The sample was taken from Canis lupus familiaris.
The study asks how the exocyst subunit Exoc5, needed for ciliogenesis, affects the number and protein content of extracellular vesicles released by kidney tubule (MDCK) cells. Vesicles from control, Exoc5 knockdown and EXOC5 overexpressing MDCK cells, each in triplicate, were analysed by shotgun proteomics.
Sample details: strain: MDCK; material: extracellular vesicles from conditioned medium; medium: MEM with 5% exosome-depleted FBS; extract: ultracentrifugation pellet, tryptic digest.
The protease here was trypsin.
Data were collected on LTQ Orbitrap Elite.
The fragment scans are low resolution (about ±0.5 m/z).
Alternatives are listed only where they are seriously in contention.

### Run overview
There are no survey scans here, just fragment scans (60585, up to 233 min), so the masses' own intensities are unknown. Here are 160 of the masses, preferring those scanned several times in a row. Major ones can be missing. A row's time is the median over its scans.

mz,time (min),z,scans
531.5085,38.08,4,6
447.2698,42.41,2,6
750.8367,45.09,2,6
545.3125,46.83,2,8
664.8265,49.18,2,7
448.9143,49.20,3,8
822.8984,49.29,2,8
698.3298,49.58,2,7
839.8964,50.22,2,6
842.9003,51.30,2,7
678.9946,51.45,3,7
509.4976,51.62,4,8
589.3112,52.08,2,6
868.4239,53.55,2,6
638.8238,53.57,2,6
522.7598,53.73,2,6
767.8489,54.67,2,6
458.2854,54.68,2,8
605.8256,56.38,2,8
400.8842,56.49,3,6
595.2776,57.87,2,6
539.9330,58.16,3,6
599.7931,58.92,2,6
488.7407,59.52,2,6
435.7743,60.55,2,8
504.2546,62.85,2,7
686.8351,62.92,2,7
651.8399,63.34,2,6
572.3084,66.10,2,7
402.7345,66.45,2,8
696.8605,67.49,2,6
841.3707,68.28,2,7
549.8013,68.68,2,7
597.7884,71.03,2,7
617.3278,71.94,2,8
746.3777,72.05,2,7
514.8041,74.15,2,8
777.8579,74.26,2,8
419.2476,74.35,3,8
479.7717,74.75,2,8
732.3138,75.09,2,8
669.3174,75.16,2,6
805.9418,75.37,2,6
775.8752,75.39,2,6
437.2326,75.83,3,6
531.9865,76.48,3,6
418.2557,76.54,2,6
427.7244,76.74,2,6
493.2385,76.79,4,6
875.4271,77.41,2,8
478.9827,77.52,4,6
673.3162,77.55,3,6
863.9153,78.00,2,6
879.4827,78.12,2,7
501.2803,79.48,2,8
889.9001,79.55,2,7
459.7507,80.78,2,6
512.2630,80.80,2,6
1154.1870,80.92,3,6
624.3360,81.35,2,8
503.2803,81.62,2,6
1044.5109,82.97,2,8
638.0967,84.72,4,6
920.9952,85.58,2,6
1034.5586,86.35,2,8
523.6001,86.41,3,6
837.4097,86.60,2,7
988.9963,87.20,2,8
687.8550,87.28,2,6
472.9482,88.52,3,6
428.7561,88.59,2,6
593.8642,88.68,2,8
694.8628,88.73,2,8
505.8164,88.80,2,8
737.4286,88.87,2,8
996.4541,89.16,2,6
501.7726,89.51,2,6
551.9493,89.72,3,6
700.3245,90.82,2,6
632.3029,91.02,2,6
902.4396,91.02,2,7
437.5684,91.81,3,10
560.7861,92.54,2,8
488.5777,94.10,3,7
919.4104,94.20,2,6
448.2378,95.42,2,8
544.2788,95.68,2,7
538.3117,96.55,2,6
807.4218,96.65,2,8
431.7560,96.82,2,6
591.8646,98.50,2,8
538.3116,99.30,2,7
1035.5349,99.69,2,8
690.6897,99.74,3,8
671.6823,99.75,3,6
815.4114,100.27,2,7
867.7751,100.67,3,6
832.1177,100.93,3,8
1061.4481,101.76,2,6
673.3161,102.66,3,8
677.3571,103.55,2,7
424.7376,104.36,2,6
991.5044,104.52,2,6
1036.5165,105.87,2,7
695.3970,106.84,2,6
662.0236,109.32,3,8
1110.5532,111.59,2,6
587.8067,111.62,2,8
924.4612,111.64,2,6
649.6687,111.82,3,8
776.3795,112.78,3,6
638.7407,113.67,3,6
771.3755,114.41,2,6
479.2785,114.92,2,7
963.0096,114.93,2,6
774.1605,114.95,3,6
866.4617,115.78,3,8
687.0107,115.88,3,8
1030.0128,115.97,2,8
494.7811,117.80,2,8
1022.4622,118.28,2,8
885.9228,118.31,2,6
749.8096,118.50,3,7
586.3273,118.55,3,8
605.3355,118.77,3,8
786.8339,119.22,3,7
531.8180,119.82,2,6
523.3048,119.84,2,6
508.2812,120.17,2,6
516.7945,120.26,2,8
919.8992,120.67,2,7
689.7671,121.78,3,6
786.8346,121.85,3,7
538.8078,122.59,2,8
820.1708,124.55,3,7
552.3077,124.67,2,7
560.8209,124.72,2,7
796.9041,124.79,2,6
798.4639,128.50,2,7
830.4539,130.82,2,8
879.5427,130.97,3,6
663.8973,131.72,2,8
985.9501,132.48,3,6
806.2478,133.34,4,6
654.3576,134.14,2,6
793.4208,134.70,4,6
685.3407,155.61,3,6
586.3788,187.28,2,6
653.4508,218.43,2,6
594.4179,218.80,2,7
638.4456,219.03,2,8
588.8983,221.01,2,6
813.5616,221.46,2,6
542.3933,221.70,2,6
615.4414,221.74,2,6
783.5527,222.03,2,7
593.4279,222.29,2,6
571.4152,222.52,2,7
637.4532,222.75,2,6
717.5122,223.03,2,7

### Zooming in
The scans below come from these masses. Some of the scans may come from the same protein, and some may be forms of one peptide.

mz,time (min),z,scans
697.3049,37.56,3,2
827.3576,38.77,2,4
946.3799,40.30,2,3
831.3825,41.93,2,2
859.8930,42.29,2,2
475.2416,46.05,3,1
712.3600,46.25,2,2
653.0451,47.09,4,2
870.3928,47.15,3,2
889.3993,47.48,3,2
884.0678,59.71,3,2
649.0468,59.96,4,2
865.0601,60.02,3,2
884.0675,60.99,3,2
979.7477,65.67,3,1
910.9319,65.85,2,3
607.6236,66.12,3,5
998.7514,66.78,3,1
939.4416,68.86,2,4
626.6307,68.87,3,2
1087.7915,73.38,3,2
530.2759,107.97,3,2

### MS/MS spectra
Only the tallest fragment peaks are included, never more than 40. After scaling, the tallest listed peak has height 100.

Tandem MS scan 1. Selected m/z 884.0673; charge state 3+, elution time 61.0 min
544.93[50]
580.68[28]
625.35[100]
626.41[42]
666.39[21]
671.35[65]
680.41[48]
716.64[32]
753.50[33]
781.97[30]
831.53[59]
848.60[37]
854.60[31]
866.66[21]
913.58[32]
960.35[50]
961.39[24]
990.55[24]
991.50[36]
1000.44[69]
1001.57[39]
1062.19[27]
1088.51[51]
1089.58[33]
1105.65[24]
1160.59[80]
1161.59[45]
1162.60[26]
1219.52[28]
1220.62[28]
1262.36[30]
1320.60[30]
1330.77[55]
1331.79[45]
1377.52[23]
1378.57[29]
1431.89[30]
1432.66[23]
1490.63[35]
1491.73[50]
Candidate sequences: {"[Carbamidomethyl]-GAVRDDC[Carbamidomethyl]EQMTGLC[Carbamidomethyl]SC[Carbamidomethyl]KPGVAGPK": "60%", "something unlisted": "40%"}
From: Agrin (AGRN, A0A8C0RWB1), if the peptide is right
Interpreted peaks: 625.35 [y7]; 1160.59 [y11]; 1000.44 [y10]; 671.35 [b6]; 1330.77 [y13]; 1088.51 [b9]; 960.35 [b8]; 544.93 [b9^2]; 680.41 [b12-18^2]; 1161.59 [y11 isotope]; 1331.79 [y13 isotope]; 626.41 [y7 isotope]; 1001.57 [y10 isotope]; 1490.63 [b13]; 753.50 [y8]; 1089.58 [b9 isotope]; 913.58 [y9]; 716.64 [y14^2]; 1320.60 [b11]; 781.97 [y15^2]; 1431.89 [y14]; 1219.52 [b10]; 580.68 [y11^2]; 1062.19 [b18^2]; 1105.65 [y20^2]; 990.55 [y18^2]; 961.39 [b8 isotope]; 1377.52 [b12]

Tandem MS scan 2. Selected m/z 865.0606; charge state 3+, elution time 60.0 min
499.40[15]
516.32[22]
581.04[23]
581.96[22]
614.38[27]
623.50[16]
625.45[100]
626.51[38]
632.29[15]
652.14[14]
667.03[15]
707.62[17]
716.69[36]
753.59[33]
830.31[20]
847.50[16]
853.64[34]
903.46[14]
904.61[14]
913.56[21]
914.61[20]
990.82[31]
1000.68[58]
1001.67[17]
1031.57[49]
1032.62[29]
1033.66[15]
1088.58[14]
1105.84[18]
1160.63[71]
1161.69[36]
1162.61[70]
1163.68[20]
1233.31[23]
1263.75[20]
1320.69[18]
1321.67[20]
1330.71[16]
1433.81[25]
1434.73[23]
Candidate sequences: {"GAVRDDC[Carbamidomethyl]EQMTGLC[Carbamidomethyl]SC[Carbamidomethyl]KPGVAGPK": "99%"}
From: Agrin (AGRN, A0A8C0RWB1)
Interpreted peaks: 625.45 [y7]; 1160.63 [y11]; 1162.61 [b10]; 1000.68 [y10]; 1031.57 [b9]; 626.51 [y7 isotope]; 1161.69 [y11 isotope]; 716.69 [y14^2]; 753.59 [y8]; 990.82 [y18^2]; 1032.62 [b9 isotope]; 614.38 [b6]; 1433.81 [b13]; 1434.73 [b13 isotope]; 1233.31 [y22^2]; 581.04 [y11^2]; 516.32 [b9^2]; 913.56 [y9]; 1263.75 [b11]; 1163.68 [b10 isotope]; 1320.69 [b12]; 1105.84 [y20^2]; 1001.67 [y10 isotope]; 707.62 [y14-18^2]; 1330.71 [y13]; 499.40 [b5]; 632.29 [b11^2]; 903.46 [b8]

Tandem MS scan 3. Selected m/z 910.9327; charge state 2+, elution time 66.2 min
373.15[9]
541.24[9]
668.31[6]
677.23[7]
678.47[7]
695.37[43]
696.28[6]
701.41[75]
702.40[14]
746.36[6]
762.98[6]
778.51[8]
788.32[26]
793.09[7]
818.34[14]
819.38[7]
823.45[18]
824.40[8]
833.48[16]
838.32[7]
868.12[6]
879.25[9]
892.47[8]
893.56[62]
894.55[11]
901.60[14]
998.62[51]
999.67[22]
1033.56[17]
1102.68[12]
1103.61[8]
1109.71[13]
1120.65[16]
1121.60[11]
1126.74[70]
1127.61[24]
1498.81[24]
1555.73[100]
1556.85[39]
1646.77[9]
Candidate sequences: {"HQGPC[Carbamidomethyl]DQPLSPC[Carbamidomethyl]LGVR": "99%"}
From: Agrin (AGRN, A0A8C0RWB1)
Interpreted peaks: 1555.73 [y14]; 701.41 [y6]; 1126.74 [y10]; 998.62 [y9]; 695.37 [b6]; 1556.85 [y14 isotope]; 788.32 [y7]; 1127.61 [y10 isotope]; 1498.81 [y13]; 999.67 [y9 isotope]; 823.45 [b7]; 1033.56 [b9]; 1120.65 [b10]; 833.48 [y15-18^2]; 901.60 [y8]; 702.40 [y6 isotope]; 1109.71 [y10-17]; 1102.68 [b10-18]; 1121.60 [b10 isotope]; 1646.77 [b15]; 1103.61 [b10-18 isotope]; 892.47 [a8]; 778.51 [y14^2]; 824.40 [b7 isotope]; 677.23 [b6-18]; 696.28 [b6 isotope]

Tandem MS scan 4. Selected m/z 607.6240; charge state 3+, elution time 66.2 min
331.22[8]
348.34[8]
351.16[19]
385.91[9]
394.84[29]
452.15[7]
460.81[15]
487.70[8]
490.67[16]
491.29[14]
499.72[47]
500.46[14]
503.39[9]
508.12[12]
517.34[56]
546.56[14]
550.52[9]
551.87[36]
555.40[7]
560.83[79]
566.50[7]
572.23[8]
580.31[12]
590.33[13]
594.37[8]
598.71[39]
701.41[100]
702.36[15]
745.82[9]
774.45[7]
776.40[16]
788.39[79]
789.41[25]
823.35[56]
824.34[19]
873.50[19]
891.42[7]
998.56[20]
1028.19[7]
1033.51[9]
The same neutral mass as scan 3, at another charge and at about the same time. Shared peaks include that scan's b7, b9, y6, y7 and y9.
Candidate sequences: {"HQGPC[Carbamidomethyl]DQPLSPC[Carbamidomethyl]LGVR": "99%"}
From: Agrin (AGRN, A0A8C0RWB1)
Interpreted peaks: 701.41 [y6]; 560.83 [b10^2]; 788.39 [y7]; 823.35 [b7]; 517.34 [b9^2]; 499.72 [y9^2]; 551.87 [b10-18^2]; 394.84 [y7^2]; 789.41 [y7 isotope]; 998.56 [y9]; 351.16 [y6^2]; 824.34 [b7 isotope]; 702.36 [y6 isotope]; 460.81 [b8^2]; 580.31 [b5]; 745.82 [b13^2]; 1033.51 [b9]; 331.22 [y3]; 348.34 [b6^2]; 774.45 [b14^2]

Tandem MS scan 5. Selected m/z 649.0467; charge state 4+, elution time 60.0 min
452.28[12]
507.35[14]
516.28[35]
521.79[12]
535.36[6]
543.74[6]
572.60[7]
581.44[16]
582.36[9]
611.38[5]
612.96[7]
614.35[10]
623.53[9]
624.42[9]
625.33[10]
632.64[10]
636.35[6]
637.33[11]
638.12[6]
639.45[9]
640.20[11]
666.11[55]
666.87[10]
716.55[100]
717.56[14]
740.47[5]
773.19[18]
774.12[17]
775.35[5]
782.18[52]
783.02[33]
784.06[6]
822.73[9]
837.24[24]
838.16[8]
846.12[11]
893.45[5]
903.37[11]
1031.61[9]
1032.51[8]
Same neutral mass as scan 2, at another charge and at about the same time. The peaks in common include that scan's b6, b8, b9, b9^2, y7 and y14^2.
Candidate sequences: {"GAVRDDC[Carbamidomethyl]EQMTGLC[Carbamidomethyl]SC[Carbamidomethyl]KPGVAGPK": "90%"}
From: Agrin (AGRN, A0A8C0RWB1)
Interpreted peaks: 716.55 [y14^2]; 666.11 [y13^2]; 782.18 [y15^2]; 516.28 [b9^2]; 452.28 [b8^2]; 521.79 [y15^3]; 637.33 [y12^2]; 903.37 [b8]; 846.12 [y16^2 or y23^3]; 614.35 [b6]; 625.33 [y7]; 822.73 [y22^3]; 1031.61 [b9]

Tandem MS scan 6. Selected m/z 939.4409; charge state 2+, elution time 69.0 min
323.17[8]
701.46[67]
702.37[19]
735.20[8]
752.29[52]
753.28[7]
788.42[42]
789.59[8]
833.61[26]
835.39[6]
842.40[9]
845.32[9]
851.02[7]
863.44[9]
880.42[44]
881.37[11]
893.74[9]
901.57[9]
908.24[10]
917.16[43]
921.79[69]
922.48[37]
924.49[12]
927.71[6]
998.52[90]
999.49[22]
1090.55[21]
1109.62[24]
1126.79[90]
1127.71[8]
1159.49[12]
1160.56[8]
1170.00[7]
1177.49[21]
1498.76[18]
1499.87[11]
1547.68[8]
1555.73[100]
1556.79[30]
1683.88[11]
Compared with scan 3, the neutral mass is about 57.02 Da heavier. Shared peaks include that scan's y6, y7, y8, y9, y10, y13 and y14. Shifted by that mass: scan 3's b6 to 752.29, b7 to 880.42, b9 to 1090.55, b10 to 1177.49.
Candidate sequences: {"[Carbamidomethyl]-HQGPC[Carbamidomethyl]DQPLSPC[Carbamidomethyl]LGVR": "70%", "H[Carbamidomethyl]QGPC[Carbamidomethyl]DQPLSPC[Carbamidomethyl]LGVR": "20%"}
These differ only in where the modification sits.
From: Agrin (AGRN, A0A8C0RWB1)
Interpreted peaks for the first candidate: 1555.73 [y14]; 998.52 [y9]; 1126.79 [y10]; 701.46 [y6]; 752.29 [b6]; 880.42 [b7]; 788.42 [y7]; 1556.79 [y14 isotope]; 833.61 [y15-18^2]; 1109.62 [y10-17]; 999.49 [y9 isotope]; 1177.49 [b10]; 1090.55 [b9]; 702.37 [y6 isotope]; 1498.76 [y13]; 1159.49 [b10-18]; 1683.88 [y15]; 881.37 [b7 isotope]; 1499.87 [y13 isotope]; 842.40 [y15^2]; 901.57 [y8]; 863.44 [b7-17]; 789.59 [y7 isotope]; 1547.68 [b13]; 735.20 [b6-17]; 1127.71 [y10 isotope]; 323.17 [b2]; 753.28 [b6 isotope]

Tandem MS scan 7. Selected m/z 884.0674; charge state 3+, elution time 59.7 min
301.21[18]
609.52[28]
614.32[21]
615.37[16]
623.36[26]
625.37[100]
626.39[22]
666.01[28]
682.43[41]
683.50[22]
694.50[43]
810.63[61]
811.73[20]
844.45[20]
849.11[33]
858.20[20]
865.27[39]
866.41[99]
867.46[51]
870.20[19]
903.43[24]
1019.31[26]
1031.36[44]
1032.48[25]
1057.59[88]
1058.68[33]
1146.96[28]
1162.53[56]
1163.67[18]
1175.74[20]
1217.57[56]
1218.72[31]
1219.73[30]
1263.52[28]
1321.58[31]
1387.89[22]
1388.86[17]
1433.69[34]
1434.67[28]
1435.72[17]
Candidate sequences: {"GAVRDDC[Carbamidomethyl]EQMTGLC[Carbamidomethyl]SC[Carbamidomethyl]K[Carbamidomethyl]PGVAGPK": "25%", "GAVRDDC[Carbamidomethyl]EQMTGLC[Carbamidomethyl]SC[Carbamidomethyl]KPGVAGPK[Carbamidomethyl]": "10%", "something unlisted": "65%"}
These differ only in where the modification sits.
From: Agrin (AGRN, A0A8C0RWB1), if the peptide is right
Interpreted peaks for the first candidate: 625.37 [y7]; 1057.59 [y10]; 810.63 [y15^2 or y8]; 1217.57 [y11]; 1162.53 [b10]; 1031.36 [b9]; 694.50 [y13^2]; 865.27 [y23^3]; 1433.69 [b13]; 1058.68 [y10 isotope]; 1218.72 [y11 isotope]; 1434.67 [b13 isotope]; 666.01 [y12^2]; 609.52 [y11^2]; 1263.52 [b11]; 1019.31 [y18^2]; 1032.48 [b9 isotope]; 903.43 [b8]; 626.39 [y7 isotope]; 614.32 [b6]; 1175.74 [b21^2]; 301.21 [y3]; 1163.67 [b10 isotope]

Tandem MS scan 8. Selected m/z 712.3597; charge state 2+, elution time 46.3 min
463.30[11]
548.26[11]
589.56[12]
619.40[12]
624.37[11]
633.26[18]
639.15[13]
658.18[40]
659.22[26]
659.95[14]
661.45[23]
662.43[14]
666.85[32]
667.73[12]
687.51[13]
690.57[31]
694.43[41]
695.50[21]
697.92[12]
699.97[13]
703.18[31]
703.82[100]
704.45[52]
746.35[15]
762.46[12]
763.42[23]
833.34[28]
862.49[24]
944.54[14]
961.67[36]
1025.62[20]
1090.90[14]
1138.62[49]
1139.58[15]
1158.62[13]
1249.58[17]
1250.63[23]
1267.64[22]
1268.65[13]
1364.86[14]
Candidate sequences: {"RELYVTAQGAC[Carbamidomethyl]R": "99%"}
From: Agrin (AGRN, A0A8C0RWB1)
Interpreted peaks: 703.82 [p-18^2]; 1138.62 [y10]; 961.67 [b8]; 862.49 [y8]; 763.42 [y7]; 661.45 [b5]; 1250.63 [y11-17]; 1267.64 [y11]; 1025.62 [y9]; 1249.58 [b11]; 1139.58 [y10 isotope]; 746.35 [y7-17]; 944.54 [b8-17]; 1268.65 [y11 isotope]; 762.46 [b6]; 463.30 [y4]

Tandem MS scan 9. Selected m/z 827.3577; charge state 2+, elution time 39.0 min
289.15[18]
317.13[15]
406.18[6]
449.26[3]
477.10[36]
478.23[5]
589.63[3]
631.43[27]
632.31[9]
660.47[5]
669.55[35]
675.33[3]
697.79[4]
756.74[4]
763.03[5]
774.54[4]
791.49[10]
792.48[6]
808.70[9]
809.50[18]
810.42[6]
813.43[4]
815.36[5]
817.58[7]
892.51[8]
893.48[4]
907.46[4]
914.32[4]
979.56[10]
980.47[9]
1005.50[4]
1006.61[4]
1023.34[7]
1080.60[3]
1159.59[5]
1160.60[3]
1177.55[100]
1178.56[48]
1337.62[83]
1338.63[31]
Candidate sequences: {"[Carbamidomethyl]-C[Carbamidomethyl]VC[Carbamidomethyl]PTSTC[Carbamidomethyl]PGASATK": "70%", "something unlisted": "30%"}
From: Agrin (AGRN, A0A8C0RWB1), if the peptide is right
Interpreted peaks: 1177.55 [y12]; 1337.62 [y13]; 1178.56 [y12 isotope]; 477.10 [b3 or y5]; 669.55 [y13^2]; 1338.63 [y13 isotope]; 631.43 [y7]; 289.15 [a2]; 317.13 [b2]; 791.49 [y8]; 979.56 [y10]; 632.31 [y7 isotope]; 892.51 [y9]; 1023.34 [b8]; 792.48 [y8 isotope]; 406.18 [y4]; 660.47 [y13-18^2]; 893.48 [y9 isotope]; 1005.50 [b8-18]; 675.33 [b5]; 1080.60 [y11]; 449.26 [a3]

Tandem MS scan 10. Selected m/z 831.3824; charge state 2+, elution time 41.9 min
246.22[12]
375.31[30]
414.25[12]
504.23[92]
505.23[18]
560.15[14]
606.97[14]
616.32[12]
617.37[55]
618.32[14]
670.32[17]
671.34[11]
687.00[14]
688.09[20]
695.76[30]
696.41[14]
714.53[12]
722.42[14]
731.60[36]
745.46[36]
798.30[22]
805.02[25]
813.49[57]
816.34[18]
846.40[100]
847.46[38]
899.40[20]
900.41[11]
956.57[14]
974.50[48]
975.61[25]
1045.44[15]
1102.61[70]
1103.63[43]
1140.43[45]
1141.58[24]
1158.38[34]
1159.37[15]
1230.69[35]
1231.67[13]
Candidate sequences: {"EAAC[Carbamidomethyl]QQQTQIEEAR": "99%"}
From: Agrin (AGRN, A0A8C0RWB1)
Interpreted peaks: 846.40 [y7]; 504.23 [y4]; 1102.61 [y9]; 617.37 [y5]; 974.50 [y8]; 1140.43 [b10-18]; 1103.63 [y9 isotope]; 847.46 [y7 isotope]; 745.46 [y6]; 731.60 [y12^2]; 1230.69 [y10]; 1158.38 [b10]; 375.31 [y3]; 695.76 [y11^2]; 975.61 [y8 isotope]; 1141.58 [b10-18 isotope]; 798.30 [b7-18]; 899.40 [b8-18]; 505.23 [y4 isotope]; 816.34 [b7]; 670.32 [b6-18]; 1045.44 [b9]; 1159.37 [b10 isotope]; 687.00 [y11-18^2]; 606.97 [y10-18^2]; 722.42 [y12-18^2]; 618.32 [y5 isotope]; 956.57 [y8-18]; 560.15 [b5]; 1231.67 [y10 isotope]; 246.22 [y2]; 414.25 [b4-18]; 900.41 [b8-18 isotope]

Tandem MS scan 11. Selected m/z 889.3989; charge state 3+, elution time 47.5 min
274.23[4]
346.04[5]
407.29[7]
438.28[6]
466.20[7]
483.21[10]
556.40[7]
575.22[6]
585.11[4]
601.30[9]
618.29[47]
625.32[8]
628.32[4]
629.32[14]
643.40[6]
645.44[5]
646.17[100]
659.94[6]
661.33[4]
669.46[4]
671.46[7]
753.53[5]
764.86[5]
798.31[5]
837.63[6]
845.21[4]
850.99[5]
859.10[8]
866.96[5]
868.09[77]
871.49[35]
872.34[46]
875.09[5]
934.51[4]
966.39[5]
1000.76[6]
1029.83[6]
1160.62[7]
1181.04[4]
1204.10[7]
Candidate sequences: {"[Carbamidomethyl]-GAVRDDC[Carbamidomethyl]EQM[Oxidation]TGLC[Carbamidomethyl]SC[Carbamidomethyl]KPGVAGPK": "30%", "something unlisted": "70%"}
From: Agrin (AGRN, A0A8C0RWB1), if the peptide is right
Interpreted peaks: 618.29 [b10^2]; 625.32 [y7]; 1160.62 [y11]; 556.40 [b5]; 671.46 [b6]; 643.40 [a6]; 753.53 [y8]

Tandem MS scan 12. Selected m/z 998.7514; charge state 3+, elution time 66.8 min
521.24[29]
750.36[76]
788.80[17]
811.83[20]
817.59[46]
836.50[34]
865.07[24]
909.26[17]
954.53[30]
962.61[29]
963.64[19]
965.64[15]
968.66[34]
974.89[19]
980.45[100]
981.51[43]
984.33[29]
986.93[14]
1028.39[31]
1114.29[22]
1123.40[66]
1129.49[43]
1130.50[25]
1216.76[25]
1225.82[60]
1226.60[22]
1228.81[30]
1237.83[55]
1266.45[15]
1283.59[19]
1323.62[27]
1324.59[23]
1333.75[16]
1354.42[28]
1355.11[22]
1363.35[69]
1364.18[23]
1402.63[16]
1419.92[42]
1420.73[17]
Candidate sequences: {"[Carbamidomethyl]-VIC[Carbamidomethyl]DGAYRPVC[Carbamidomethyl]AHDGHTYDNDC[Carbamidomethyl]WR": "35%", "something unlisted": "65%"}
From: Agrin (AGRN, A0A8C0RWB1), if the peptide is right
Interpreted peaks: 750.36 [y5]; 1363.35 [y22^2]; 1123.40 [b19^2]; 1225.82 [y20^2]; 1237.83 [b21^2]; 817.59 [y20^3]; 1129.49 [y8]; 1419.92 [y23^2]; 836.50 [b7 or b14^2]; 1028.39 [y7]; 1228.81 [b21-18^2]; 521.24 [y3]; 984.33 [b17^2]; 1323.62 [y10]; 1130.50 [y8 isotope]; 1216.76 [y20-18^2]; 865.07 [b15^2]; 1324.59 [y10 isotope]; 1114.29 [b19-18^2]; 974.89 [b17-18^2]; 909.26 [y22^3]; 788.80 [y12^2]; 1266.45 [y9]

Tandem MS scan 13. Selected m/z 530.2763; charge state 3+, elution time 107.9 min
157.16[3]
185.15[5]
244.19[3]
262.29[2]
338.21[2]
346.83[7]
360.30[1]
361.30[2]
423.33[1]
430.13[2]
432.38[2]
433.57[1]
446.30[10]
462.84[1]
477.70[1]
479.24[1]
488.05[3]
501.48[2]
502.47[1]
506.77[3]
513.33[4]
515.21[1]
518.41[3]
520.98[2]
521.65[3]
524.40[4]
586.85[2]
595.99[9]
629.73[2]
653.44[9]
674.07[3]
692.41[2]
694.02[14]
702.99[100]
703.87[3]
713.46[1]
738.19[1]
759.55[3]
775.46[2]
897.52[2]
Candidate sequences: {"AIVDVHFDPATTFR": "99%"}
From: Agrin (AGRN, A0A8C0RWB1)
Interpreted peaks: 702.99 [y12^2]; 694.02 [y12-18^2]; 653.44 [y11^2]; 595.99 [y10^2]; 346.83 [y6^2]; 185.15 [b2]; 506.77 [y13^3]; 759.55 [y13^2]; 586.85 [y10-18^2]

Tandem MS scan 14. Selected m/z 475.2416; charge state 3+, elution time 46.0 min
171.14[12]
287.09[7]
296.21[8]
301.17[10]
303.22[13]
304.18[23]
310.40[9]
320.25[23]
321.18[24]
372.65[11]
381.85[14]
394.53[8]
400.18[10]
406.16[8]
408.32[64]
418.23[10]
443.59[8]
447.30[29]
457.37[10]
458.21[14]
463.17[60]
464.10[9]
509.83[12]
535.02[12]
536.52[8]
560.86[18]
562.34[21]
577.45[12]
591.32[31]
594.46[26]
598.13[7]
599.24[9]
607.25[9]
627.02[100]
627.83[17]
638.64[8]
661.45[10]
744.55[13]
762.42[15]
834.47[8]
The same neutral mass as scan 8, in a different charge state and at about the same time. Shared peaks include that scan's b5, b6 and y4.
Candidate sequences: {"RELYVTAQGAC[Carbamidomethyl]R": "99%"}
From: Agrin (AGRN, A0A8C0RWB1)
Interpreted peaks: 408.32 [b7-18^2]; 463.17 [y4]; 591.32 [y5]; 562.34 [b4]; 560.86 [y10-18^2]; 762.42 [b6]; 381.85 [b6^2]; 509.83 [b9^2]; 661.45 [b5]; 464.10 [y4 isotope]; 406.16 [y3]; 296.21 [y5^2]; 536.52 [b10-18^2]

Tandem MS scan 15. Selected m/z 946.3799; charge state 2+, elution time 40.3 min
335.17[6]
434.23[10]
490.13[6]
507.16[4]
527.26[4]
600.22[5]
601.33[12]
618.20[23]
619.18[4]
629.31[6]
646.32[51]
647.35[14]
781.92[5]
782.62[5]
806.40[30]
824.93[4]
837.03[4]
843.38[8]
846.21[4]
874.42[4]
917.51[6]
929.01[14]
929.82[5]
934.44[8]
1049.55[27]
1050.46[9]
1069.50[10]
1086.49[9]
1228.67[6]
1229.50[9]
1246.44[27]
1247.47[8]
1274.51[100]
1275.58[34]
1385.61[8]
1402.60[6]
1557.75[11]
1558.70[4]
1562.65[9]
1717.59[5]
Candidate sequences: {"[Carbamidomethyl]-SGQC[Carbamidomethyl]QPQDQC[Carbamidomethyl]PDVC[Carbamidomethyl]R": "75%", "something unlisted": "25%"}
From: Agrin (AGRN, A0A8C0RWB1), if the peptide is right
Interpreted peaks: 1274.51 [y10]; 646.32 [y5]; 1275.58 [y10 isotope]; 806.40 [y6]; 1049.55 [y8]; 1246.44 [b10]; 618.20 [b5]; 647.35 [y5 isotope]; 601.33 [b5-17]; 1557.75 [b13]; 1069.50 [b9-17]; 434.23 [y3]; 1229.50 [b10-17]; 1086.49 [b9]; 1050.46 [y8 isotope]; 1562.65 [y12]; 1385.61 [y11-17]; 843.38 [b7]; 1247.47 [b10 isotope]; 934.44 [y7]; 917.51 [y7-17]; 1402.60 [y11]; 490.13 [b4]; 335.17 [y2]; 629.31 [y5-17]; 600.22 [b5-18]; 781.92 [y12^2]; 1717.59 [b14]; 837.03 [y13-18^2]; 619.18 [b5 isotope]; 874.42 [y14^2]; 1558.70 [b13 isotope]

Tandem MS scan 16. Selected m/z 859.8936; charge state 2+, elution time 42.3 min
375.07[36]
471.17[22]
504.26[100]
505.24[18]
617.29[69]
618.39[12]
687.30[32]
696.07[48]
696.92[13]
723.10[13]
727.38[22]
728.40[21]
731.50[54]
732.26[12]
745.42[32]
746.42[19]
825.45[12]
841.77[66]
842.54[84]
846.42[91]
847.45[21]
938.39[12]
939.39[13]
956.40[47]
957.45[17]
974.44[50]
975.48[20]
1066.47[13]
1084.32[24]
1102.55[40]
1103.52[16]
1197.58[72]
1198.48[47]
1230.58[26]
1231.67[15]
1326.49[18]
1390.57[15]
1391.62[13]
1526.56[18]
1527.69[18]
Candidate sequences: {"E[Carbamidomethyl]AAC[Carbamidomethyl]QQQTQIEEAR": "40%", "[Carbamidomethyl]-EAAC[Carbamidomethyl]QQQTQIEEAR": "25%", "something unlisted": "35%"}
These differ only in where the modification sits.
From: Agrin (AGRN, A0A8C0RWB1), if the peptide is right
Interpreted peaks for the first candidate: 504.26 [y4]; 846.42 [y7]; 1197.58 [b10-18]; 617.29 [y5]; 731.50 [y12^2]; 974.44 [y8 or b8]; 696.07 [y11^2]; 956.40 [b8-18]; 1198.48 [b10-18 isotope]; 1102.55 [y9]; 375.07 [y3]; 745.42 [y6]; 1230.58 [y10]; 471.17 [b4-18]; 727.38 [y6-18 or b6-18]; 847.45 [y7 isotope]; 746.42 [y6 isotope]; 1326.49 [b11-18]; 1526.56 [b13-18]; 1527.69 [b13-18 isotope]; 505.24 [y4 isotope]; 957.45 [b8-18 isotope]; 1103.52 [y9 isotope]; 1390.57 [y11]; 1231.67 [y10 isotope]; 1391.62 [y11 isotope]; 618.39 [y5 isotope]

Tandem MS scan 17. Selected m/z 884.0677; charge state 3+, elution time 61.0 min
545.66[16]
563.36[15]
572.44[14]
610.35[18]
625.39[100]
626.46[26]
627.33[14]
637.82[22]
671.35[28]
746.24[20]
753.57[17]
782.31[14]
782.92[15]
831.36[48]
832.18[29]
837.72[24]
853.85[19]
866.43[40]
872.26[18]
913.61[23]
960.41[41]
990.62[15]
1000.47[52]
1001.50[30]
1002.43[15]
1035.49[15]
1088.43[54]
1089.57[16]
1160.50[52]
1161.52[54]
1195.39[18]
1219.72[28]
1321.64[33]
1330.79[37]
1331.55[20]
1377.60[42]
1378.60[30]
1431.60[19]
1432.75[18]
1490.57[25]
Relative to scan 2, this peptide measures about 57.02 Da heavier. The peaks in common include that scan's y7, y8, y9, y10, y11, y13 and y18^2. Shifted by that mass: scan 2's b6 to 671.35, b8 to 960.41, b9 to 1088.43, b10 to 1219.72, b12 to 1377.60.
Candidate sequences: {"[Carbamidomethyl]-GAVRDDC[Carbamidomethyl]EQMTGLC[Carbamidomethyl]SC[Carbamidomethyl]KPGVAGPK": "65%", "something unlisted": "35%"}
From: Agrin (AGRN, A0A8C0RWB1), if the peptide is right
Interpreted peaks: 625.39 [y7]; 1088.43 [b9]; 1000.47 [y10]; 1160.50 [y11]; 831.36 [b7]; 1377.60 [b12]; 960.41 [b8]; 1330.79 [y13]; 1378.60 [b12 isotope]; 1001.50 [y10 isotope]; 832.18 [b7 isotope]; 671.35 [b6]; 1219.72 [b10]; 626.46 [y7 isotope]; 1490.57 [b13]; 913.61 [y9]; 637.82 [y12^2]; 746.24 [b13^2]; 1431.60 [y14]; 1432.75 [y14 isotope]; 610.35 [b10^2]; 753.57 [y8]; 1089.57 [b9 isotope]; 990.62 [y18^2]; 782.31 [y15^2]

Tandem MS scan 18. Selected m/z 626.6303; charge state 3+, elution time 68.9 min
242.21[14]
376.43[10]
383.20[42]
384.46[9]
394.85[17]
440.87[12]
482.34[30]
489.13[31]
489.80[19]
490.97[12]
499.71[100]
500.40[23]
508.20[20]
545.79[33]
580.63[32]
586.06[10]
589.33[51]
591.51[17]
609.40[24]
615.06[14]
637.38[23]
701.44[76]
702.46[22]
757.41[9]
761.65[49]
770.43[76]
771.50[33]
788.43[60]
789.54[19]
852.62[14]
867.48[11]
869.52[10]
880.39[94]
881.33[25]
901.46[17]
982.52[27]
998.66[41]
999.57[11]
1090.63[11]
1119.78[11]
Candidate sequences: {"[Carbamidomethyl]-HQGPC[Carbamidomethyl]DQPLSPC[Carbamidomethyl]LGVR": "30%", "something unlisted": "70%"}
From: Agrin (AGRN, A0A8C0RWB1), if the peptide is right
Interpreted peaks: 499.71 [y9^2]; 880.39 [b7]; 701.44 [y6]; 788.43 [y7]; 589.33 [b10^2]; 998.66 [y9]; 545.79 [b9^2]; 489.13 [b8^2]; 881.33 [b7 isotope]; 637.38 [b5]; 702.46 [y6 isotope]; 789.54 [y7 isotope]; 394.85 [y7^2]; 901.46 [y8]; 852.62 [b15^2]; 440.87 [b7^2]; 999.57 [y9 isotope]; 1090.63 [b9]

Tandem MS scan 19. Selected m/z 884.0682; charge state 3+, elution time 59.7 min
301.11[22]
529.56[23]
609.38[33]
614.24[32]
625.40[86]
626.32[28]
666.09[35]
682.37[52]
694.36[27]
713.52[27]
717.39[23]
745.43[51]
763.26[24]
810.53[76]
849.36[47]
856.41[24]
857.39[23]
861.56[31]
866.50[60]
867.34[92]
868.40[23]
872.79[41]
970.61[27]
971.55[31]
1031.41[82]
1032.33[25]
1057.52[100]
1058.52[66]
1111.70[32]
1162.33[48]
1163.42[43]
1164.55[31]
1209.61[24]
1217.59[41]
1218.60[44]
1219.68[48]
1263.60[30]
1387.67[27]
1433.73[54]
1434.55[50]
Candidate sequences: {"GAVRDDC[Carbamidomethyl]EQMTGLC[Carbamidomethyl]SC[Carbamidomethyl]K[Carbamidomethyl]PGVAGPK": "25%", "GAVRDDC[Carbamidomethyl]EQMTGLC[Carbamidomethyl]SC[Carbamidomethyl]KPGVAGPK[Carbamidomethyl]": "10%", "something unlisted": "65%"}
These differ only in where the modification sits.
From: Agrin (AGRN, A0A8C0RWB1), if the peptide is right
Interpreted peaks for the first candidate: 1057.52 [y10]; 625.40 [y7]; 1031.41 [b9]; 810.53 [y8]; 1058.52 [y10 isotope]; 1433.73 [b13]; 1434.55 [b13 isotope]; 1162.33 [b10]; 1163.42 [b10 isotope]; 1217.59 [y11]; 666.09 [y12^2]; 609.38 [y11^2]; 614.24 [b6]; 1263.60 [b11]; 626.32 [y7 isotope]; 694.36 [y13^2]; 1387.67 [y13]; 970.61 [y9]; 1032.33 [b9 isotope]; 717.39 [b13^2]; 529.56 [y10^2]; 301.11 [y3]

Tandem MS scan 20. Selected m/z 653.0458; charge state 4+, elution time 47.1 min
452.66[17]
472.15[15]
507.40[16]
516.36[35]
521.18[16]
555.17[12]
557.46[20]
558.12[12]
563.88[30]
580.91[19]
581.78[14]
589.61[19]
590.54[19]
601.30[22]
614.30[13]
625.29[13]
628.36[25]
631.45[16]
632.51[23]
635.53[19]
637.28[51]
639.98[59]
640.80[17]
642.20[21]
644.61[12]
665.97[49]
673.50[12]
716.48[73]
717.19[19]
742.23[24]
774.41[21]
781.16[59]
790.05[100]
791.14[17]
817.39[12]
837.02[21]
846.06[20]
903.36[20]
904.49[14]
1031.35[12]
Relative to scan 2, the neutral mass is about 15.99 Da heavier. Shared peaks include scan 2's b6, b8, b9, b9^2, y7 and y14^2.
Candidate sequences: {"GAVRDDC[Carbamidomethyl]EQM[Oxidation]TGLC[Carbamidomethyl]SC[Carbamidomethyl]KPGVAGPK": "90%"}
From: Agrin (AGRN, A0A8C0RWB1)
Interpreted peaks: 790.05 [y15^2]; 716.48 [y14^2]; 637.28 [y12^2]; 665.97 [y13^2]; 516.36 [b9^2]; 774.41 [b7]; 903.36 [b8]; 580.91 [y11^2 or b10-18^2]; 904.49 [b8 isotope]; 625.29 [y7]; 614.30 [b6]; 1031.35 [b9]

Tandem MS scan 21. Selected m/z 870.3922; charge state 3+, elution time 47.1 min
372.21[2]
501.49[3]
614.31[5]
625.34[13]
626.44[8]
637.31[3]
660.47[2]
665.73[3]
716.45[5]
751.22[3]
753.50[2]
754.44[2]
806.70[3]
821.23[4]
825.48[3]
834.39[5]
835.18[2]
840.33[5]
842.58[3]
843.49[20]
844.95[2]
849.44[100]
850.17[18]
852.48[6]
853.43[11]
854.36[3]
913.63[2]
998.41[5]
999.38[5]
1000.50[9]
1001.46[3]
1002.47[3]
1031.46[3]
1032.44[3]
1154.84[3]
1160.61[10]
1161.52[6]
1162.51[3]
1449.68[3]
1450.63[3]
Same neutral mass as scan 20, at another charge and at about the same time. The peaks in common include scan 20's b6, b9, y7 and y12^2.
Candidate sequences: {"GAVRDDC[Carbamidomethyl]EQM[Oxidation]TGLC[Carbamidomethyl]SC[Carbamidomethyl]KPGVAGPK": "99%"}
From: Agrin (AGRN, A0A8C0RWB1)
Interpreted peaks: 625.34 [y7]; 1160.61 [y11]; 1000.50 [y10]; 614.31 [b6]; 998.41 [y18^2]; 637.31 [y12^2]; 1001.46 [y10 isotope]; 1031.46 [b9]; 1449.68 [b13]; 913.63 [y9]; 753.50 [y8]; 372.21 [y4]; 844.95 [y16-18^2]

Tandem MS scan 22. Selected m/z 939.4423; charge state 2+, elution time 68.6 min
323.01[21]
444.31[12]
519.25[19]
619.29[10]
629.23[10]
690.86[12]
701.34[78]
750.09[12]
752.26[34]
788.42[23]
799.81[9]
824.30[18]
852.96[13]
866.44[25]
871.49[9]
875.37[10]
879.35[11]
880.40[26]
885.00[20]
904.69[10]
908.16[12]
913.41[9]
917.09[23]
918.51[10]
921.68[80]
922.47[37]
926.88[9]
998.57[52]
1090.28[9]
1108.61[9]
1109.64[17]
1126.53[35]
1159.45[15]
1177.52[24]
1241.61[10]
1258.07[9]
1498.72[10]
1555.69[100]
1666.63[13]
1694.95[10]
Candidate sequences: {"[Carbamidomethyl]-HQGPC[Carbamidomethyl]DQPLSPC[Carbamidomethyl]LGVR": "45%", "H[Carbamidomethyl]QGPC[Carbamidomethyl]DQPLSPC[Carbamidomethyl]LGVR": "25%", "something unlisted": "30%"}
These differ only in where the modification sits.
From: Agrin (AGRN, A0A8C0RWB1), if the peptide is right
Interpreted peaks for the first candidate: 1555.69 [y14]; 701.34 [y6]; 998.57 [y9]; 1126.53 [y10]; 752.26 [b6]; 880.40 [b7]; 1177.52 [b10]; 788.42 [y7]; 323.01 [b2]; 1109.64 [y10-17]; 1159.45 [b10-18]; 444.31 [y4]; 750.09 [y13^2]; 1241.61 [y11]; 1498.72 [y13]; 619.29 [b5-18]; 1108.61 [y10-18]

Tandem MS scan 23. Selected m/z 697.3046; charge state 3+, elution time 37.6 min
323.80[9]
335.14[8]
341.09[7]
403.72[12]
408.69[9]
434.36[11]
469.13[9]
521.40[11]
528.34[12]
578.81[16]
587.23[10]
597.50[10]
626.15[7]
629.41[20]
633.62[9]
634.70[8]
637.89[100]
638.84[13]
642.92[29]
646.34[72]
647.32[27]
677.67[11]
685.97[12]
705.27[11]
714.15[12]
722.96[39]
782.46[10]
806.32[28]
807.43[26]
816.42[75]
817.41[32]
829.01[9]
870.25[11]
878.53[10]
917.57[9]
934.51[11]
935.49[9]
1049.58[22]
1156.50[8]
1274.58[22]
Candidate sequences: {"VRSGQC[Carbamidomethyl]QPQDQC[Carbamidomethyl]PDVC[Carbamidomethyl]R": "99%"}
From: Agrin (AGRN, A0A8C0RWB1)
Interpreted peaks: 637.89 [y10^2]; 816.42 [b7]; 646.34 [y5]; 722.96 [b12^2]; 817.41 [b7 isotope]; 642.92 [b11^2]; 806.32 [y6]; 647.32 [y5 isotope]; 1274.58 [y10]; 1049.58 [y8]; 578.81 [b10^2]; 403.72 [y6^2]; 528.34 [b5]; 521.40 [b9^2]; 934.51 [y7]; 434.36 [y3]; 878.53 [b15^2]; 829.01 [b14^2]; 408.69 [b7^2]; 323.80 [y5^2]; 1156.50 [b10]; 335.14 [y2]

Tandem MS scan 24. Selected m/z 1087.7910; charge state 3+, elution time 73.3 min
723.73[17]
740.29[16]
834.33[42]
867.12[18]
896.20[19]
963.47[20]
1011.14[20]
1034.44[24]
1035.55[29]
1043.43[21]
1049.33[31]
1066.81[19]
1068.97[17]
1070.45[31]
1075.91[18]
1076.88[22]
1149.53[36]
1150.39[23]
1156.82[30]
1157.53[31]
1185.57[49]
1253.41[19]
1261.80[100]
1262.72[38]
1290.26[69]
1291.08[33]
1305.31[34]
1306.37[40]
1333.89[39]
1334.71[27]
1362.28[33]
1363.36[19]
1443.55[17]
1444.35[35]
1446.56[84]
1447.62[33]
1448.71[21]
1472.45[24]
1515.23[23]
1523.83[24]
Candidate sequences: {"[Carbamidomethyl]-ASC[Carbamidomethyl]YNSPLGC[Carbamidomethyl]C[Carbamidomethyl]SDGKTPSLDAEGSNC[Carbamidomethyl]PATK": "30%", "something unlisted": "70%"}
From: Agrin (AGRN, A0A8C0RWB1), if the peptide is right
Interpreted peaks: 1261.80 [y24^2]; 1446.56 [y14]; 834.33 [y8]; 1149.53 [y11]; 1305.31 [y25^2]; 1447.62 [y14 isotope]; 1362.28 [y26^2]; 1156.82 [y22^2]; 1523.83 [y28^2]; 1472.45 [b27^2]; 1034.44 [y10]; 1150.39 [y11 isotope]; 963.47 [y9]; 867.12 [y17^2]; 723.73 [y14^2]; 1443.55 [y27^2]; 740.29 [b6]

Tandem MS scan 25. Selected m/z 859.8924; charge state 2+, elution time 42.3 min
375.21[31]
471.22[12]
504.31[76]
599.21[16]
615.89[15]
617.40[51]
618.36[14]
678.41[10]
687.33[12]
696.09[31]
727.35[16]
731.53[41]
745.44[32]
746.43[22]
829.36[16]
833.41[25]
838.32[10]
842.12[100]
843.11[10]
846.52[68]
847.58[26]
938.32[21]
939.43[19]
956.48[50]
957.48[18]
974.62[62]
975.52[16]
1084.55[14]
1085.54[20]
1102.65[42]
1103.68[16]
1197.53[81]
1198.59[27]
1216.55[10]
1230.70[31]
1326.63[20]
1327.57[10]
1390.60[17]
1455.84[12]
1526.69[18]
Candidate sequences: {"E[Carbamidomethyl]AAC[Carbamidomethyl]QQQTQIEEAR": "40%", "[Carbamidomethyl]-EAAC[Carbamidomethyl]QQQTQIEEAR": "25%", "something unlisted": "35%"}
These differ only in where the modification sits.
From: Agrin (AGRN, A0A8C0RWB1), if the peptide is right
Interpreted peaks for the first candidate: 1197.53 [b10-18]; 504.31 [y4]; 846.52 [y7]; 974.62 [y8]; 617.40 [y5]; 956.48 [b8-18]; 1102.65 [y9]; 731.53 [y12^2]; 745.44 [y6]; 1230.70 [y10]; 696.09 [y11^2]; 375.21 [y3]; 847.58 [y7 isotope]; 1085.54 [b9-17]; 1326.63 [b11-18]; 1526.69 [b13-18]; 1390.60 [y11]; 1103.68 [y9 isotope]; 975.52 [y8 isotope]; 599.21 [b5-18]; 727.35 [b6-18]; 615.89 [y10^2]; 1084.55 [b9-18]; 618.36 [y5 isotope]; 471.22 [b4-18]; 1327.57 [b11-18 isotope]

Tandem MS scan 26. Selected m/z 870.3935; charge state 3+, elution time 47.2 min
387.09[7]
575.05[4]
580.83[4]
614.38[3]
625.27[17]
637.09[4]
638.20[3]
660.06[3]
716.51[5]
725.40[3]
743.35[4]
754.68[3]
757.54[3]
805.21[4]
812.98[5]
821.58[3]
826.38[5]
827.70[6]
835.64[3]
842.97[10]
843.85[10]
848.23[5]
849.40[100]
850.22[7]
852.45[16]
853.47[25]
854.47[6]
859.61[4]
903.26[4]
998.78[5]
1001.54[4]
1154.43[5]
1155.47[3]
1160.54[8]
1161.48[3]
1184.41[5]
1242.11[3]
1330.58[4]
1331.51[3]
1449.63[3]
Same precursor as scan 21 and at about the same time. Shared peaks include that scan's b6, b13, y7 and y11.
Candidate sequences: {"GAVRDDC[Carbamidomethyl]EQM[Oxidation]TGLC[Carbamidomethyl]SC[Carbamidomethyl]KPGVAGPK": "90%"}
From: Agrin (AGRN, A0A8C0RWB1)
Interpreted peaks: 853.47 [y16^2]; 625.27 [y7]; 1160.54 [y11]; 805.21 [b14^2]; 903.26 [b8]; 1330.58 [y13]; 614.38 [b6]; 1331.51 [y13 isotope]; 1161.48 [y11 isotope]; 725.40 [b13^2]; 1449.63 [b13]

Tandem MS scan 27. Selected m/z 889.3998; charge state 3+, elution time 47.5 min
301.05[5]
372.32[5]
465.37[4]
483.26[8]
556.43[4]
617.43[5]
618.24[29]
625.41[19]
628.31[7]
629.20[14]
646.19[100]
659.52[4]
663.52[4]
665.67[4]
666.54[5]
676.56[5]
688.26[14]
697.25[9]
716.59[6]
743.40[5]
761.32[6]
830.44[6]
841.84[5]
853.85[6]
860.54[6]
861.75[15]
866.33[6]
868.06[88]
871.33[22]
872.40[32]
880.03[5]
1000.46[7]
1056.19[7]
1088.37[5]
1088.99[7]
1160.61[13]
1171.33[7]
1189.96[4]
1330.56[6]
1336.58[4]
Candidate sequences: {"[Carbamidomethyl]-GAVRDDC[Carbamidomethyl]EQM[Oxidation]TGLC[Carbamidomethyl]SC[Carbamidomethyl]KPGVAGPK": "35%", "something unlisted": "65%"}
From: Agrin (AGRN, A0A8C0RWB1), if the peptide is right
Interpreted peaks: 618.24 [b10^2]; 625.41 [y7]; 629.20 [y12-17^2]; 688.26 [b12-18^2]; 1160.61 [y11]; 697.25 [b12^2]; 1000.46 [y10]; 1056.19 [y19^2]; 628.31 [y12-18^2]; 716.59 [y14^2]; 1330.56 [y13]; 853.85 [y16^2]; 301.05 [y3]; 372.32 [y4]; 1088.37 [b9]; 556.43 [b5]; 1336.58 [b11]

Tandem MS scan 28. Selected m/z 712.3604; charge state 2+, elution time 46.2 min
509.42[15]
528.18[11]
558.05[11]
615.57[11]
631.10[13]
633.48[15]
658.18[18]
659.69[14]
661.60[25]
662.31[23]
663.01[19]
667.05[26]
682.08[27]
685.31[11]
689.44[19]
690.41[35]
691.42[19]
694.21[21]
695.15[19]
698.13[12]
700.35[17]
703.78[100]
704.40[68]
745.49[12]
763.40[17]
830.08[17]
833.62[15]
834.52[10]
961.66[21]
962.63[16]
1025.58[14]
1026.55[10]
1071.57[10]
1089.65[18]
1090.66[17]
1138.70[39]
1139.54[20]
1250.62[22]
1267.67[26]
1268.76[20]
The same precursor as scan 8 and at about the same time. Recurring here: that scan's b5, b8, y7, y9, y10 and y11.
Candidate sequences: {"RELYVTAQGAC[Carbamidomethyl]R": "99%"}
From: Agrin (AGRN, A0A8C0RWB1)
Interpreted peaks: 703.78 [p-18^2]; 1138.70 [y10]; 1267.67 [y11]; 661.60 [b5]; 662.31 [y6]; 1250.62 [y11-17]; 961.66 [b8]; 1139.54 [y10 isotope]; 1268.76 [y11 isotope]; 1089.65 [b10]; 763.40 [y7]; 962.63 [b8 isotope]; 833.62 [b7]; 633.48 [a5]; 1025.58 [y9]; 745.49 [b6-17 or y7-18]; 1071.57 [b10-18]; 1026.55 [y9 isotope]

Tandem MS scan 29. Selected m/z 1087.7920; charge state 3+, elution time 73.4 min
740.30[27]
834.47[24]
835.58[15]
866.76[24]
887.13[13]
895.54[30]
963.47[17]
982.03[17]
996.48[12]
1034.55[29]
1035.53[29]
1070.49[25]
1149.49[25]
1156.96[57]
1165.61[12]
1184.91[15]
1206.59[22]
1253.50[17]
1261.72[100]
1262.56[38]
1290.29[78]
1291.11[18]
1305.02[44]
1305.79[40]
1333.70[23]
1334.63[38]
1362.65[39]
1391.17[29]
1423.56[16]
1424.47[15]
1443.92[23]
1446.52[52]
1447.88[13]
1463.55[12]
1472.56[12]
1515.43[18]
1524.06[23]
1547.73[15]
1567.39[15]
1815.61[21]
Candidate sequences: {"ASC[Carbamidomethyl]YNSPLGC[Carbamidomethyl]C[Carbamidomethyl]SDGK[Carbamidomethyl]TPSLDAEGSNC[Carbamidomethyl]PATK": "40%", "[Carbamidomethyl]-ASC[Carbamidomethyl]YNSPLGC[Carbamidomethyl]C[Carbamidomethyl]SDGKTPSLDAEGSNC[Carbamidomethyl]PATK": "25%", "ASC[Carbamidomethyl]YNSPLGC[Carbamidomethyl]C[Carbamidomethyl]SD[Carbamidomethyl]GKTPSLDAEGSNC[Carbamidomethyl]PATK": "10%", "something unlisted": "25%"}
These differ only in where the modification sits.
From: Agrin (AGRN, A0A8C0RWB1), if the peptide is right
Interpreted peaks for the first candidate: 1290.29 [y24^2]; 1156.96 [y21^2]; 1446.52 [y14]; 1334.63 [b25-18^2]; 895.54 [y17^2]; 1034.55 [y10]; 1149.49 [y11]; 866.76 [y16^2]; 834.47 [y8]; 1333.70 [y25^2]; 1815.61 [b16]; 963.47 [y9]; 1253.50 [b11-17]; 982.03 [y27^3]; 1423.56 [b26^2]; 1184.91 [y22^2]; 835.58 [y8 isotope]; 1547.73 [y15]; 996.48 [y19^2]

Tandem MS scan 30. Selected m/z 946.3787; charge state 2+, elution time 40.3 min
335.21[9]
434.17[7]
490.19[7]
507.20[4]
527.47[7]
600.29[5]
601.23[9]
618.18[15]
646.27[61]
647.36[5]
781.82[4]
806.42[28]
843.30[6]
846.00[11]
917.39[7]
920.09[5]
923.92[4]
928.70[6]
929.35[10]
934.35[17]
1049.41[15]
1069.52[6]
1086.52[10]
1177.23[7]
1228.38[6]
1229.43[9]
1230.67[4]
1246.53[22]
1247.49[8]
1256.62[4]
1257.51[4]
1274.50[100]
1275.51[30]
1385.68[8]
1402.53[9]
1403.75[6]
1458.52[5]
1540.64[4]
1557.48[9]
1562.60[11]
Against scan 23, the neutral mass is about 198.15 Da lighter. Shared peaks include scan 23's y2, y3, y5, y6, y7, y8 and y10. Shifted by that mass: that scan's b7 to 618.18 (b5 here).
Candidate sequences: {"[Carbamidomethyl]-SGQC[Carbamidomethyl]QPQDQC[Carbamidomethyl]PDVC[Carbamidomethyl]R": "65%", "something unlisted": "35%"}
From: Agrin (AGRN, A0A8C0RWB1), if the peptide is right
Interpreted peaks: 1274.50 [y10]; 646.27 [y5]; 1275.51 [y10 isotope]; 806.42 [y6]; 1246.53 [b10]; 934.35 [y7]; 1049.41 [y8]; 618.18 [b5]; 846.00 [y13^2]; 1562.60 [y12]; 1086.52 [b9]; 601.23 [b5-17]; 1557.48 [b13]; 1402.53 [y11]; 335.21 [y2]; 1229.43 [b10-17]; 1247.49 [b10 isotope]; 1385.68 [y11-17]; 490.19 [b4]; 434.17 [y3]; 917.39 [y7-17]; 1069.52 [b9-17]; 843.30 [b7]; 1228.38 [b10-18]; 600.29 [b5-18]; 647.36 [y5 isotope]; 1458.52 [b12]; 1257.51 [y10-17]; 1256.62 [y10-18]; 1540.64 [b13-17]; 781.82 [y12^2]

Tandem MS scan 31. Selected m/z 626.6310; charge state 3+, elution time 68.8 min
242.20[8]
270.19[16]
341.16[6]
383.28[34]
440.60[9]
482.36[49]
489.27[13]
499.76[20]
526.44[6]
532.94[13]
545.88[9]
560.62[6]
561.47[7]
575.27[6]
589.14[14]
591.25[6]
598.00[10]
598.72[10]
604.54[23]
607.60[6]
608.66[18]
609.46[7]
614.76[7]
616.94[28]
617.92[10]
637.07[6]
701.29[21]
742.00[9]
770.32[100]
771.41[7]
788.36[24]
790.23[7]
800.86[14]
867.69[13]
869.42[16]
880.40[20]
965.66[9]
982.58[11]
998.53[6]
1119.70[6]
Candidate sequences: {"[Carbamidomethyl]-HQGPC[Carbamidomethyl]DQPLSPC[Carbamidomethyl]LGVR": "35%", "something unlisted": "65%"}
From: Agrin (AGRN, A0A8C0RWB1), if the peptide is right
Interpreted peaks: 770.32 [y7-18 or y14-17^2]; 788.36 [y7]; 604.54 [y5]; 701.29 [y6 or y12^2]; 880.40 [b7]; 499.76 [y9^2]; 589.14 [b10^2]; 489.27 [b8^2]; 545.88 [b9^2]; 440.60 [b7^2]; 637.07 [b5]; 998.53 [y9]

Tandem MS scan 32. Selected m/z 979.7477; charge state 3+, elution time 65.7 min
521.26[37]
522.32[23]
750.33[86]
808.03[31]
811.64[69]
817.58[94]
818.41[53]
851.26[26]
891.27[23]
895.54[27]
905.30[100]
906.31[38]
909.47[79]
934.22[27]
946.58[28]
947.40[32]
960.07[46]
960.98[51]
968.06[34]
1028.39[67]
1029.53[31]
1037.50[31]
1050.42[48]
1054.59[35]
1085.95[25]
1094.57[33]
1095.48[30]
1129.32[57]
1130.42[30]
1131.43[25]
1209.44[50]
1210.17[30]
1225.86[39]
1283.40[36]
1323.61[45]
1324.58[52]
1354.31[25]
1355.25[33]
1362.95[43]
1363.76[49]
Candidate sequences: {"VIC[Carbamidomethyl]DGAYRPVC[Carbamidomethyl]AHDGHTYDNDC[Carbamidomethyl]WR": "90%"}
From: Agrin (AGRN, A0A8C0RWB1)
Interpreted peaks: 905.30 [b16^2]; 817.58 [y20^3]; 750.33 [y5]; 1028.39 [y7]; 1129.32 [y8]; 1209.44 [b21^2]; 1323.61 [y10]; 1362.95 [y22^2]; 1225.86 [y20^2]; 521.26 [y3]; 1283.40 [y21^2]; 1094.57 [b19^2]; 1029.53 [y7 isotope]; 808.03 [b14^2]; 1130.42 [y8 isotope]; 946.58 [b17-18^2]; 1085.95 [b19-17^2 or b19-18^2]; 1354.31 [y22-18^2]

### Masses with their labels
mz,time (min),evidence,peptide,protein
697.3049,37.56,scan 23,VRSGQC[Carbamidomethyl]QPQDQC[Carbamidomethyl]PDVC[Carbamidomethyl]R,AGRN
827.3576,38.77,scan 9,[Carbamidomethyl]-C[Carbamidomethyl]VC[Carbamidomethyl]PTSTC[Carbamidomethyl]PGASATK (uncertain),"AGRN, if the peptide is right"
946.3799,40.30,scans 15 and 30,[Carbamidomethyl]-SGQC[Carbamidomethyl]QPQDQC[Carbamidomethyl]PDVC[Carbamidomethyl]R (uncertain),"AGRN, if the peptide is right"
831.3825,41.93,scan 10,EAAC[Carbamidomethyl]QQQTQIEEAR,AGRN
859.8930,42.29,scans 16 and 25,E[Carbamidomethyl]AAC[Carbamidomethyl]QQQTQIEEAR (only a guess),"AGRN, if the peptide is right"
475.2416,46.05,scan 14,RELYVTAQGAC[Carbamidomethyl]R,AGRN
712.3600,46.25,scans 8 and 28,RELYVTAQGAC[Carbamidomethyl]R,AGRN
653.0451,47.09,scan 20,GAVRDDC[Carbamidomethyl]EQM[Oxidation]TGLC[Carbamidomethyl]SC[Carbamidomethyl]KPGVAGPK,AGRN
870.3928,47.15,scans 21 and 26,GAVRDDC[Carbamidomethyl]EQM[Oxidation]TGLC[Carbamidomethyl]SC[Carbamidomethyl]KPGVAGPK,AGRN
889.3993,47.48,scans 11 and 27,[Carbamidomethyl]-GAVRDDC[Carbamidomethyl]EQM[Oxidation]TGLC[Carbamidomethyl]SC[Carbamidomethyl]KPGVAGPK (only a guess),"AGRN, if the peptide is right"
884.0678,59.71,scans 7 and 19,GAVRDDC[Carbamidomethyl]EQMTGLC[Carbamidomethyl]SC[Carbamidomethyl]K[Carbamidomethyl]PGVAGPK (only a guess),"AGRN, if the peptide is right"
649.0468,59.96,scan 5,GAVRDDC[Carbamidomethyl]EQMTGLC[Carbamidomethyl]SC[Carbamidomethyl]KPGVAGPK,AGRN
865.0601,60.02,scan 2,GAVRDDC[Carbamidomethyl]EQMTGLC[Carbamidomethyl]SC[Carbamidomethyl]KPGVAGPK,AGRN
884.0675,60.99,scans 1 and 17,[Carbamidomethyl]-GAVRDDC[Carbamidomethyl]EQMTGLC[Carbamidomethyl]SC[Carbamidomethyl]KPGVAGPK (uncertain),"AGRN, if the peptide is right"
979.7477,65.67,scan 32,VIC[Carbamidomethyl]DGAYRPVC[Carbamidomethyl]AHDGHTYDNDC[Carbamidomethyl]WR,AGRN
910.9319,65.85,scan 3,HQGPC[Carbamidomethyl]DQPLSPC[Carbamidomethyl]LGVR,AGRN
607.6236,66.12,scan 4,HQGPC[Carbamidomethyl]DQPLSPC[Carbamidomethyl]LGVR,AGRN
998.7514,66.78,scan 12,[Carbamidomethyl]-VIC[Carbamidomethyl]DGAYRPVC[Carbamidomethyl]AHDGHTYDNDC[Carbamidomethyl]WR (only a guess),"AGRN, if the peptide is right"
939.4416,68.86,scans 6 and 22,[Carbamidomethyl]-HQGPC[Carbamidomethyl]DQPLSPC[Carbamidomethyl]LGVR (site uncertain),AGRN
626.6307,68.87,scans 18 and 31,[Carbamidomethyl]-HQGPC[Carbamidomethyl]DQPLSPC[Carbamidomethyl]LGVR (only a guess),"AGRN, if the peptide is right"
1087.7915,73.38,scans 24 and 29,ASC[Carbamidomethyl]YNSPLGC[Carbamidomethyl]C[Carbamidomethyl]SDGK[Carbamidomethyl]TPSLDAEGSNC[Carbamidomethyl]PATK (only a guess),"AGRN, if the peptide is right"
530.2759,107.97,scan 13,AIVDVHFDPATTFR,AGRN

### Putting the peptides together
- Scans 2, 3, 4, 5, 6, 8, 10, 13, 14, 20, 21, 23, 26, 28 and 32: 7 peptides of Agrin (AGRN, A0A8C0RWB1). These scans cover residues 405-421, 440-463, 478-493, 668-681, 761-772, 874-897 and 1221-1234 of its 2065 residues. Scans 1, 7, 9, 11, 12, 15, 16, 17, 18, 19, 22, 24, 25, 27, 29, 30 and 31 may belong here too.